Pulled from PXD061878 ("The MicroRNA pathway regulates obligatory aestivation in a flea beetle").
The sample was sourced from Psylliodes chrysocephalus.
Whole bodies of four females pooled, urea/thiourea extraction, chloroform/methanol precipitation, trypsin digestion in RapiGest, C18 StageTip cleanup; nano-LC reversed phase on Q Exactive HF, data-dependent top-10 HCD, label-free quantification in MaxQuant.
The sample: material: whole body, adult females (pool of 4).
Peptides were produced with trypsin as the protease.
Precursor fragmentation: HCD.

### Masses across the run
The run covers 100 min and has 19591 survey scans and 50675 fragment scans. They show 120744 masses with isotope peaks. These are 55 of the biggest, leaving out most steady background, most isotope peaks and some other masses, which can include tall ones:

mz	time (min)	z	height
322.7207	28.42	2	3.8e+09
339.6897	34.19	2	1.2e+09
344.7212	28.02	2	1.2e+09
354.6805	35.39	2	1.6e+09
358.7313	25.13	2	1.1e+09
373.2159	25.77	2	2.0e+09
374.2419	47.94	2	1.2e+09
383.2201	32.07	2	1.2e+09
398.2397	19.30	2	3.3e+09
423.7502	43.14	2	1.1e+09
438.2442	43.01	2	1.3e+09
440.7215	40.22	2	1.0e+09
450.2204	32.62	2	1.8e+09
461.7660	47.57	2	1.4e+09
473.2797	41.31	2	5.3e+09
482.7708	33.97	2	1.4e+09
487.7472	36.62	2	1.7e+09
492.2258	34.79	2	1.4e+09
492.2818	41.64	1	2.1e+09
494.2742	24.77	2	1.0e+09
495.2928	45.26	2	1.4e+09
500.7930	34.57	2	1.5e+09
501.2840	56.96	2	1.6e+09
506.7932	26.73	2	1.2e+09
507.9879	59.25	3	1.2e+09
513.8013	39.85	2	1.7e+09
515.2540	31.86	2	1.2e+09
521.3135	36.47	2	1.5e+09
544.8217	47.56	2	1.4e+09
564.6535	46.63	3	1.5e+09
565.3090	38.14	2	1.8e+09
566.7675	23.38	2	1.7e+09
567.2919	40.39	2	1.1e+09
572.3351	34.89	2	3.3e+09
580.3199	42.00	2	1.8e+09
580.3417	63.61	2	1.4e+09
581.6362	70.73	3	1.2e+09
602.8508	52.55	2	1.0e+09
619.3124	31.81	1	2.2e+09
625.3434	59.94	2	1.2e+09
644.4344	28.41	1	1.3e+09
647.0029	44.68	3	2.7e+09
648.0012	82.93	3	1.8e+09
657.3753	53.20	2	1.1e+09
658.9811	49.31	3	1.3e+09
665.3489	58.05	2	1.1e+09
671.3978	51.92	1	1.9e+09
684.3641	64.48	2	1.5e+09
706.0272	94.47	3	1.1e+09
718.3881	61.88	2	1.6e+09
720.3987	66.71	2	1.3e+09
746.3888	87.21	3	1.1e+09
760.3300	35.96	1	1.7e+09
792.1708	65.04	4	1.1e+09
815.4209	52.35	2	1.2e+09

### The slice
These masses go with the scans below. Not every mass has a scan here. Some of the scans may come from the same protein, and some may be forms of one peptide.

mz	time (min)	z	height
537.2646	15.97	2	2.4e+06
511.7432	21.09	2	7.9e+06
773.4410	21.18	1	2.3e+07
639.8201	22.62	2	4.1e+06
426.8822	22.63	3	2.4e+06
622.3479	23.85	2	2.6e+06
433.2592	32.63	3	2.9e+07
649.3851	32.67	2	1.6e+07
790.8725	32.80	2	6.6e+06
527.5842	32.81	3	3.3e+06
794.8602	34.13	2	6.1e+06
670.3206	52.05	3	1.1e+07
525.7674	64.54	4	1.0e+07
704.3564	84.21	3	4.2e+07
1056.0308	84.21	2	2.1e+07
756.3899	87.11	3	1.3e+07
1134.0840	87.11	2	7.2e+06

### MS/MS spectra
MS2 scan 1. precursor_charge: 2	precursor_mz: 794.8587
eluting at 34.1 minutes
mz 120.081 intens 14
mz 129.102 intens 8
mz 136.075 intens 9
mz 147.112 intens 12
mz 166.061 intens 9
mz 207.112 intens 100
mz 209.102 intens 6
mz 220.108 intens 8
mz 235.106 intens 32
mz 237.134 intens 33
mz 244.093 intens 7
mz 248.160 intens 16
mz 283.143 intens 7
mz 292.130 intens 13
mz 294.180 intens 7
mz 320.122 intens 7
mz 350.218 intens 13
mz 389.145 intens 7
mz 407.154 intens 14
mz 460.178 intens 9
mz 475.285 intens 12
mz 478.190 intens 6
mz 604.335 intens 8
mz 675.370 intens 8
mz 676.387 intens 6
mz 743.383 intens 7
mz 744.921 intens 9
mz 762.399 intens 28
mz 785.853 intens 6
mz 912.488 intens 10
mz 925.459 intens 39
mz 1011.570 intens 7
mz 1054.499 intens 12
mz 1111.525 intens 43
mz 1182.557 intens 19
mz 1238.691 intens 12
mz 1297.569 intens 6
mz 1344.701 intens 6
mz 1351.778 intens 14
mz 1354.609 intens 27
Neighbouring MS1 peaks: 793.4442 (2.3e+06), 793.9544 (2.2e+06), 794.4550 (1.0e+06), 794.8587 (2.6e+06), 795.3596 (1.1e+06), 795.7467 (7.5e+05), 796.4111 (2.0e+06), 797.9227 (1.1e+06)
Leading candidate: SFGDAGEYSAENITK
Probability: 0.99
Peak labels:
147.11,y1+
248.16,y2+
475.29,y4+
604.34,y5+
675.37,y6+
762.40,y7+
925.46,y8+
1054.50,y9+
1111.53,y10+
1182.56,y11+
1297.57,y12+
1354.61,y13+
235.11,b2+
292.13,b3+
407.15,b4+
478.19,b5+
129.10,y1-H2O+
389.15,b4-H2O+
460.18,b5-H2O+
207.11,a2+
785.85,prec-H2O++
244.09,int. EN
320.12,int. FGD
120.08,imm. F
136.08,imm. Y

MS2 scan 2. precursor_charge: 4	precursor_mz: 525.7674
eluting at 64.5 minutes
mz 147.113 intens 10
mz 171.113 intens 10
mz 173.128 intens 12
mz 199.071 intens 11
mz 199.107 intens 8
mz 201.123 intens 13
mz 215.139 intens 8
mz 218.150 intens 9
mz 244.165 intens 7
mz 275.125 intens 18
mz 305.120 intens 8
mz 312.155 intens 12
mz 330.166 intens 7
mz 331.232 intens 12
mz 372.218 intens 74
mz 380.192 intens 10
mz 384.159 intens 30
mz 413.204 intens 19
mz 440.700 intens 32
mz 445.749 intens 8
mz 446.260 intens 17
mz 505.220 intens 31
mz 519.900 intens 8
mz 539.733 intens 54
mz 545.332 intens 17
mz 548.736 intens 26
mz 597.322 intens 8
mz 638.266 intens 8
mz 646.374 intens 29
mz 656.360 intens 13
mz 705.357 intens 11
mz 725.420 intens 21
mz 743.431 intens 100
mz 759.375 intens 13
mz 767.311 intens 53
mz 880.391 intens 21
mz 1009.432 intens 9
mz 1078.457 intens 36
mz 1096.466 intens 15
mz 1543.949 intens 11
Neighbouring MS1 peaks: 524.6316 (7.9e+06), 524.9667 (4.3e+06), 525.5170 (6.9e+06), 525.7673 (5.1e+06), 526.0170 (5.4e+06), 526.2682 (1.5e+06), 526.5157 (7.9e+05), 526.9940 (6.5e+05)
Leading candidate: HHFSEELESLFPTVDLAK as its M+1 isotope
Probability: 0.99
Peak labels:
147.11,y1+
218.15,y2+
331.23,y3+
446.26,y4+
545.33,y5+
646.37,y6+
743.43,y7+
372.22,y7++
445.75,y8++
275.13,b2+
638.27,b5+
767.31,b6+
384.16,b6++
880.39,b7+
440.70,b7++
1009.43,b8+
505.22,b8++
1096.47,b9+
548.74,b9++
201.12,y2-NH3+
725.42,y7-H2O+
1078.46,b9-H2O+
539.73,b9-H2O++
171.11,int. PT-CO
199.11,int. PT
312.16,int. LES-H2O
330.17,int. LES
413.20,int. PTVD
597.32,int. PTVDLA

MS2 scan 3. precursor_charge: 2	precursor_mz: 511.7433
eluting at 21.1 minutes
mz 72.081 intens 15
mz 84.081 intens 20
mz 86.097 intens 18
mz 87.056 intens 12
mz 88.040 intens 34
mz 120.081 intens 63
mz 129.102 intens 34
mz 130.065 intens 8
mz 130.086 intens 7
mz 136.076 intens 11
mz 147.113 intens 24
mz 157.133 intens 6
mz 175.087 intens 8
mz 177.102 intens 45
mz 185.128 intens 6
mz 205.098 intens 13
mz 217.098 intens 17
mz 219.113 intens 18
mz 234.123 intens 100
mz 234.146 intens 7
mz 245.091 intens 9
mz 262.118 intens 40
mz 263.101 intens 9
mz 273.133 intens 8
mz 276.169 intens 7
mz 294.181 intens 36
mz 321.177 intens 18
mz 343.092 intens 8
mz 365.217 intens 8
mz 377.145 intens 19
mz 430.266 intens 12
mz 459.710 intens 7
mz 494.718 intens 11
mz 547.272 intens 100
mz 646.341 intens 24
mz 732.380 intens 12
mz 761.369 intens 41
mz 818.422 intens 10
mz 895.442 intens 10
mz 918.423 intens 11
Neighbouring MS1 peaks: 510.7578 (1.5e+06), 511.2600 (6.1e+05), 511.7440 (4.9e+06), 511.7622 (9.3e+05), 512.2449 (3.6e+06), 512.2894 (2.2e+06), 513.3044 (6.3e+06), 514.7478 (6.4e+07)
Leading candidate: NFDVPESSK
Probability: 0.99
Peak labels:
147.11,y1+
234.15,y2+
321.18,y3+
547.27,y5+
646.34,y6+
761.37,y7+
262.12,b2+
377.15,b3+
129.10,y1-H2O+
130.09,y1-NH3+
217.10,y4-NH3++
245.09,b2-NH3+
87.06,a1+
234.12,a2+
263.10,int. FD
72.08,imm. V
84.08,imm. K-NH3
88.04,imm. D
120.08,imm. F

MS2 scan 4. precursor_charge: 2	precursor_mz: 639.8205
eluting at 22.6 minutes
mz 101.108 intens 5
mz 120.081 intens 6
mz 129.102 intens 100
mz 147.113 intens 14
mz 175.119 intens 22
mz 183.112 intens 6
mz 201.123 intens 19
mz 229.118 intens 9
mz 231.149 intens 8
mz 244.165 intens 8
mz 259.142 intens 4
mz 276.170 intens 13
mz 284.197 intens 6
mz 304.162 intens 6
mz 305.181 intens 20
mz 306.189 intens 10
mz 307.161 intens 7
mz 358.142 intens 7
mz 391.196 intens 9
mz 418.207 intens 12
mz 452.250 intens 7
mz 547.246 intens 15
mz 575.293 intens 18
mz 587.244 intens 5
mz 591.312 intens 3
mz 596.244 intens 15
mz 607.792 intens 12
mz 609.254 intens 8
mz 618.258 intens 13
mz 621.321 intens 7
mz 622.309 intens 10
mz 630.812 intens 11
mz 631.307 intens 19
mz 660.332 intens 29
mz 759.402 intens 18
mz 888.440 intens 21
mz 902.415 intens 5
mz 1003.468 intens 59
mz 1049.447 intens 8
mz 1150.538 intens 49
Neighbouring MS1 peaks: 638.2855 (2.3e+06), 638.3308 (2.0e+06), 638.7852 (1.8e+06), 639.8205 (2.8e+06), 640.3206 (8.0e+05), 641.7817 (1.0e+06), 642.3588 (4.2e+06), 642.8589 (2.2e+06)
Leading candidate: KFDEVLENER
Probability: 0.99
Peak labels:
175.12,y1+
304.16,y2+
418.21,y3+
547.25,y4+
660.33,y5+
759.40,y6+
888.44,y7+
1003.47,y8+
1150.54,y9+
276.17,b2+
391.20,b3+
259.14,b2-NH3+
101.11,a1+
630.81,prec-H2O++
631.31,prec-NH3++
201.12,int. EV-CO
229.12,int. EV
120.08,imm. F

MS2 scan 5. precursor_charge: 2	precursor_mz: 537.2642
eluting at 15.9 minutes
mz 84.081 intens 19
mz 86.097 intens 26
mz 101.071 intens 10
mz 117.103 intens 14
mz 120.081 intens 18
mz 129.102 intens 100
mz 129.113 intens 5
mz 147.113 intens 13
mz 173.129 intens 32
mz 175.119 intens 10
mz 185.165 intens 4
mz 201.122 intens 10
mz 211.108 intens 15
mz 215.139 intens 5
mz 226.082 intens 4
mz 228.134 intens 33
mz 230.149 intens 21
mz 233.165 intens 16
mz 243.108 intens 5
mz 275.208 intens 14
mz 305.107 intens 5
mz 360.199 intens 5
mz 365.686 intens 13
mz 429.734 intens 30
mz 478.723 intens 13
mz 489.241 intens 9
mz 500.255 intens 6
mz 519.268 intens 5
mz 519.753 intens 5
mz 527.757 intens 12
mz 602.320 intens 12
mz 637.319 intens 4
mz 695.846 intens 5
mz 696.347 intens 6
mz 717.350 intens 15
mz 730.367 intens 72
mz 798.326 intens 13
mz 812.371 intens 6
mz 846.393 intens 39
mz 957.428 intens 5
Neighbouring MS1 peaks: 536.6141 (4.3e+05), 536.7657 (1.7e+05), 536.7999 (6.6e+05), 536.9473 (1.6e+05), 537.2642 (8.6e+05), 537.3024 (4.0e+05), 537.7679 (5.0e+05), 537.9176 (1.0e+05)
Leading candidate: VQEDIENAR
Probability: 0.99
Peak labels:
175.12,y1+
360.20,y3+
489.24,y4+
602.32,y5+
717.35,y6+
846.39,y7+
228.13,b2+
957.43,y8-NH3+
478.72,y8-H2O++
211.11,b2-NH3+
86.10,imm. L/I
101.07,imm. Q
129.11,imm. R

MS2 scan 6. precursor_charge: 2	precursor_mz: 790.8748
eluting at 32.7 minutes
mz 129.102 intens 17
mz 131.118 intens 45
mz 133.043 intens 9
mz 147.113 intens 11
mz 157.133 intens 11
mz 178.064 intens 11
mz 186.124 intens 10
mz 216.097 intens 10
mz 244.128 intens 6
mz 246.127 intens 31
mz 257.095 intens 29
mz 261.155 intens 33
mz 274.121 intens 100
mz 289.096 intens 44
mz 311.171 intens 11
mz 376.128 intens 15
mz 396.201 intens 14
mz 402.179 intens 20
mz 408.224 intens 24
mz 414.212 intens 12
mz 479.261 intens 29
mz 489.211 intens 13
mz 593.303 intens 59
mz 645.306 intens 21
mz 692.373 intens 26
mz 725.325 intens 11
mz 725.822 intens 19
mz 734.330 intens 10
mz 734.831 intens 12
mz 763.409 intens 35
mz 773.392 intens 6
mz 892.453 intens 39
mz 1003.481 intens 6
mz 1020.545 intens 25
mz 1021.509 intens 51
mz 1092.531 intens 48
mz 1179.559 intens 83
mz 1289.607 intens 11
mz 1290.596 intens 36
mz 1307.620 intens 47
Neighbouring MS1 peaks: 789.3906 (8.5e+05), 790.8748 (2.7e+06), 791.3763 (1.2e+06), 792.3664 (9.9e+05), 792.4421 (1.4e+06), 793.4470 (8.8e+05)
Leading candidate: IC[+57.0215]QSAEEAVNAFNK
Probability: 0.99
Peak labels:
147.11,y1+
261.16,y2+
408.22,y3+
479.26,y4+
593.30,y5+
692.37,y6+
763.41,y7+
892.45,y8+
1092.53,y10+
1179.56,y11+
1307.62,y12+
734.33,y13++
274.12,b2+
402.18,b3+
489.21,b4+
129.10,y1-H2O+
244.13,y2-NH3+
1003.48,y9-H2O+
1289.61,y12-H2O+
1290.60,y12-NH3+
645.31,y12-H2O++
725.33,y13-H2O++
725.82,y13-NH3++
246.13,a2+
216.10,int. QS
289.10,int. C[+57.0215]Q
376.13,int. C[+57.0215]QS
133.04,imm. C(cam)
734.83,y13++ isotope

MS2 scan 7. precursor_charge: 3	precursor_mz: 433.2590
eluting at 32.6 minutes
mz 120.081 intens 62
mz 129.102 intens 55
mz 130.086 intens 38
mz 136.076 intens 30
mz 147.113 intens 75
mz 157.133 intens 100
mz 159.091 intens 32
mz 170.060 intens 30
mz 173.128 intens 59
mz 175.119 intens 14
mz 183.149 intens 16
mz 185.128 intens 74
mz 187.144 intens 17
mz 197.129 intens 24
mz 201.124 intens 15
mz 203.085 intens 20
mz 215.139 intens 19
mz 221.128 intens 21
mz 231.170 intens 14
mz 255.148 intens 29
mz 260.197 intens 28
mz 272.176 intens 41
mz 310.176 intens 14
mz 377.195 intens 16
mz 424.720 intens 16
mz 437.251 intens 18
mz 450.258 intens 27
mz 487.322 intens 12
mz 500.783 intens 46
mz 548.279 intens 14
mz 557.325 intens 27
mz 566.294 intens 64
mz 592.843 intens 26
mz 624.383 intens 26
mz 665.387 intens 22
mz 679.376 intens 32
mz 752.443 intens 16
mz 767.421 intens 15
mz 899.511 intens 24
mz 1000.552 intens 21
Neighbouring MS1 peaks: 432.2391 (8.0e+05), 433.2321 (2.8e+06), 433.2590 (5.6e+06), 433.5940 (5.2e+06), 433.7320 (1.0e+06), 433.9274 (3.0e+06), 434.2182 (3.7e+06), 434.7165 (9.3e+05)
Leading candidate: IALTFQHQVLK
Probability: 0.99
Peak labels:
147.11,y1+
260.20,y2+
487.32,y4+
624.38,y5+
752.44,y6+
899.51,y7+
450.26,y7++
1000.55,y8+
500.78,y8++
557.33,y9++
592.84,y10++
185.13,b2+
129.10,y1-H2O+
130.09,y1-NH3+
157.13,a2+
187.14,int. LT-CO
197.13,int. LT-H2O
215.14,int. LT
120.08,imm. F

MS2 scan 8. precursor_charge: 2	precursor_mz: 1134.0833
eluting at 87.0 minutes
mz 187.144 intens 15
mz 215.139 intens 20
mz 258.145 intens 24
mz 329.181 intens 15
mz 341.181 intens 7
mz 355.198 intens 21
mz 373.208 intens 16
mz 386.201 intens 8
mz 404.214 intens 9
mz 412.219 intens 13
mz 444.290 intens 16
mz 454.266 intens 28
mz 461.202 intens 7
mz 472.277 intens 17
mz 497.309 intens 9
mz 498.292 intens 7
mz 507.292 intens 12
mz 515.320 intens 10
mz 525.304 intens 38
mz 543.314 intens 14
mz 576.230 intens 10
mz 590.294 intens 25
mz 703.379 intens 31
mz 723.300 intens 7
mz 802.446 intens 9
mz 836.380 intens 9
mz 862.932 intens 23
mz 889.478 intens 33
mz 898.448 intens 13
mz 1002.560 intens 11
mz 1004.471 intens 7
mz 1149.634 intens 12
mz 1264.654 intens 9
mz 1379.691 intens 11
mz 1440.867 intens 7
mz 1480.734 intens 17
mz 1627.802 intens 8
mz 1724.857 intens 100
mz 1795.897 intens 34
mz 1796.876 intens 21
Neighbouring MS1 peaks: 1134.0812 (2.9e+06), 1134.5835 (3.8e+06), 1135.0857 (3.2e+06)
Leading candidate: TLTGVAPFTDDFISVLWQEK
Probability: 0.99
Peak labels:
404.21,y3+
590.29,y4+
703.38,y5+
802.45,y6+
889.48,y7+
1002.56,y8+
1149.63,y9+
1264.65,y10+
1379.69,y11+
1480.73,y12+
1627.80,y13+
1724.86,y14+
862.93,y14++
1795.90,y15+
898.45,y15++
215.14,b2+
373.21,b4+
472.28,b5+
543.31,b6+
258.15,y2-H2O+
386.20,y3-H2O+
355.20,b4-H2O+
454.27,b5-H2O+
525.30,b6-H2O+
187.14,a2+
515.32,a6+
329.18,int. TGVA
461.20,int. PFTD
576.23,int. PFTDD
723.30,int. PFTDDF

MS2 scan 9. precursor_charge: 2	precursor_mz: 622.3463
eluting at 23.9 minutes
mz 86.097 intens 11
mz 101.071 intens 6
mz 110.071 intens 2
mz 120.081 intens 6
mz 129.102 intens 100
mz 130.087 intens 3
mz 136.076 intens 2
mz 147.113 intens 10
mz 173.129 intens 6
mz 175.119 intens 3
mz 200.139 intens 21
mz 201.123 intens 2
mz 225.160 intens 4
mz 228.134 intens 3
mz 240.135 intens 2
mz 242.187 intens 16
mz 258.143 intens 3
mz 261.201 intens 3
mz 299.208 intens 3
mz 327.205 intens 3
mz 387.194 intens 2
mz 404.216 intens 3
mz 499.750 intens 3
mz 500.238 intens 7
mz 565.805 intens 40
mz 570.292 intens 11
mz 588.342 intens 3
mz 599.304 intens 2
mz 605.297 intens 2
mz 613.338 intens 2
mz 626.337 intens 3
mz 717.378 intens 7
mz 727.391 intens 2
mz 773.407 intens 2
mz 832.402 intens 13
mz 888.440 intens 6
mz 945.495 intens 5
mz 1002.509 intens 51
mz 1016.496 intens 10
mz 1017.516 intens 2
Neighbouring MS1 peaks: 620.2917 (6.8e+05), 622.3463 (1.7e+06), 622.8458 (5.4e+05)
Leading candidate: LKGIDEALQEK
Probability: 0.99
Peak labels:
147.11,y1+
404.22,y3+
588.34,y5+
717.38,y6+
832.40,y7+
945.50,y8+
1002.51,y9+
565.81,y10++
242.19,b2+
299.21,b3+
727.39,b7+
129.10,y1-H2O+
130.09,y1-NH3+
258.14,y2-H2O+
387.19,y3-NH3+
225.16,b2-NH3+
613.34,prec-H2O++
86.10,imm. L/I
101.07,imm. Q

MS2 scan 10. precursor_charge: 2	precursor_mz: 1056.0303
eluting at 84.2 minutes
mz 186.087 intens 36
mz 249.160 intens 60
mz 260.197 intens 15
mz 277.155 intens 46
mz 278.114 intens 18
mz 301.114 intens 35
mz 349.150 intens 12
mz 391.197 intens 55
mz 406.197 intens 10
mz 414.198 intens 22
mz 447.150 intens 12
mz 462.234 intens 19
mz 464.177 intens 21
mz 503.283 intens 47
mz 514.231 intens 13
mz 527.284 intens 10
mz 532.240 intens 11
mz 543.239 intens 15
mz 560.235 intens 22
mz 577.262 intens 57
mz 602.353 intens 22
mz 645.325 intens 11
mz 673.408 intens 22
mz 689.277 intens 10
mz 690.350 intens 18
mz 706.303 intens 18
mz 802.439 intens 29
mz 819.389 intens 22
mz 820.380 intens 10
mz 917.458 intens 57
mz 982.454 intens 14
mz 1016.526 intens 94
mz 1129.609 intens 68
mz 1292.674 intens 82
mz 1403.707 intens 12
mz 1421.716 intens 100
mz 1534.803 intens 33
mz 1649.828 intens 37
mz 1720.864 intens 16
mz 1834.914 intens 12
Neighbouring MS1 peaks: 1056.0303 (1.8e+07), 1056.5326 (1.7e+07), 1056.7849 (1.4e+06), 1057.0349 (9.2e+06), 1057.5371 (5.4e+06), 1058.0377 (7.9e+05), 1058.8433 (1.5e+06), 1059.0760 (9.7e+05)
Leading candidate: LYNADIEYIVDEAVNEIK
Probability: 0.99
Peak labels:
260.20,y2+
503.28,y4+
602.35,y5+
802.44,y7+
917.46,y8+
1016.53,y9+
1129.61,y10+
1292.67,y11+
1421.72,y12+
1534.80,y13+
1649.83,y14+
1720.86,y15+
1834.91,y16+
277.16,b2+
391.20,b3+
462.23,b4+
577.26,b5+
690.35,b6+
819.39,b7+
982.45,b8+
1403.71,y12-H2O+
560.24,b5-NH3+
249.16,a2+
186.09,int. NA
278.11,int. YN
301.11,int. NAD
349.15,int. YNA
406.20,int. IEY
414.20,int. NADI
464.18,int. YNAD

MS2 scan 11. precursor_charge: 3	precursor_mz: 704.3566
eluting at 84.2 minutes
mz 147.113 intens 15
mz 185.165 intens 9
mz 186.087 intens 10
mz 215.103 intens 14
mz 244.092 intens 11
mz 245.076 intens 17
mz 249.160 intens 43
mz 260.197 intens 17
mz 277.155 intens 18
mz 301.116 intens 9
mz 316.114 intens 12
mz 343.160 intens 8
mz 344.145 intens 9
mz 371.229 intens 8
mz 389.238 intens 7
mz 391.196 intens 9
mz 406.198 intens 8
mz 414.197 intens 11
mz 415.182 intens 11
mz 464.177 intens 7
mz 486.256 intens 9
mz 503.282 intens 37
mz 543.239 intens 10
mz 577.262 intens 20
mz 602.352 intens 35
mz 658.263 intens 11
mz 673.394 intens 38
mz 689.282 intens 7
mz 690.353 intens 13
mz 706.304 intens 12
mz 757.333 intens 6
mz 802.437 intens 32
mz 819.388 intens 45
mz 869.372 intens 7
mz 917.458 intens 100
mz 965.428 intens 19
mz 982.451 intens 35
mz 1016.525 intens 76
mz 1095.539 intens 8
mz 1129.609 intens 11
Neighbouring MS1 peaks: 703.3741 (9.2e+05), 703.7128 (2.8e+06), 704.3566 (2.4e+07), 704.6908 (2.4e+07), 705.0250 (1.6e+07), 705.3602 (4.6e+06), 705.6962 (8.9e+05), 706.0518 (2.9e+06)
Same neutral mass as scan 10, in a different charge state and at about the same time. The peaks in common include that scan's b8+, y2+, y4+, y5+, y7+, y8+, y9+ and y10+.
Leading candidate: LYNADIEYIVDEAVNEIK
Probability: 0.99
Peak labels:
147.11,y1+
260.20,y2+
389.24,y3+
503.28,y4+
602.35,y5+
673.39,y6+
802.44,y7+
917.46,y8+
1016.53,y9+
1129.61,y10+
277.16,b2+
391.20,b3+
577.26,b5+
819.39,b7+
982.45,b8+
1095.54,b9+
371.23,y3-H2O+
486.26,y4-NH3+
965.43,b8-NH3+
249.16,a2+
186.09,int. NA
215.10,int. VD
244.09,int. NE
245.08,int. DE
301.12,int. NAD
316.11,int. DEA
343.16,int. VNE
344.15,int. VDE
406.20,int. IEY
414.20,int. NADI
415.18,int. VDEA
464.18,int. YNAD

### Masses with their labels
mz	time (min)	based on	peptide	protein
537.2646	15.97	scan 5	VQEDIENAR	MICOS complex subunit MIC60 (A0A9P0D8Y2)
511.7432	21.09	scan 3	NFDVPESSK	MICOS complex subunit MIC60 (A0A9P0D8Y2)
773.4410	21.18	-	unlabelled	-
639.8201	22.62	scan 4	KFDEVLENER	MICOS complex subunit MIC60 (A0A9P0D8Y2)
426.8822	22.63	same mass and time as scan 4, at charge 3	KFDEVLENER	MICOS complex subunit MIC60 (A0A9P0D8Y2)
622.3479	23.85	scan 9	LKGIDEALQEK	MICOS complex subunit MIC60 (A0A9P0D8Y2)
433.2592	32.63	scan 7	IALTFQHQVLK	MICOS complex subunit MIC60 (A0A9P0D8Y2)
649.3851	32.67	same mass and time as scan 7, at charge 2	IALTFQHQVLK	MICOS complex subunit MIC60 (A0A9P0D8Y2)
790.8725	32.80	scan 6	IC[+57.0215]QSAEEAVNAFNK	MICOS complex subunit MIC60 (A0A9P0D8Y2)
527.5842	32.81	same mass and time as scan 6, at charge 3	IC[+57.0215]QSAEEAVNAFNK	MICOS complex subunit MIC60 (A0A9P0D8Y2)
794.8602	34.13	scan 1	SFGDAGEYSAENITK	MICOS complex subunit MIC60 (A0A9P0D8Y2)
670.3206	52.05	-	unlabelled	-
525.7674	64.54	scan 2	HHFSEELESLFPTVDLAK as its M+1 isotope	MICOS complex subunit MIC60 (A0A9P0D8Y2)
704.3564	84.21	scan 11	LYNADIEYIVDEAVNEIK	MICOS complex subunit MIC60 (A0A9P0D8Y2)
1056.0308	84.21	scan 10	LYNADIEYIVDEAVNEIK	MICOS complex subunit MIC60 (A0A9P0D8Y2)
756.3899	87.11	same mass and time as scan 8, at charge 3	TLTGVAPFTDDFISVLWQEK	MICOS complex subunit MIC60 (A0A9P0D8Y2)
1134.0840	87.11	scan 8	TLTGVAPFTDDFISVLWQEK	MICOS complex subunit MIC60 (A0A9P0D8Y2)

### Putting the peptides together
- Scans 1, 2, 3, 4, 5, 6, 7, 8, 9, 10 and 11: 10 peptides of MICOS complex subunit MIC60 (PSYICH_LOCUS14393, A0A9P0D8Y2). These scans cover residues 85-104, 194-208, 213-226, 233-250, 293-301, 311-319, 344-361, 431-441, 483-492 and 506-516 of its 723 residues.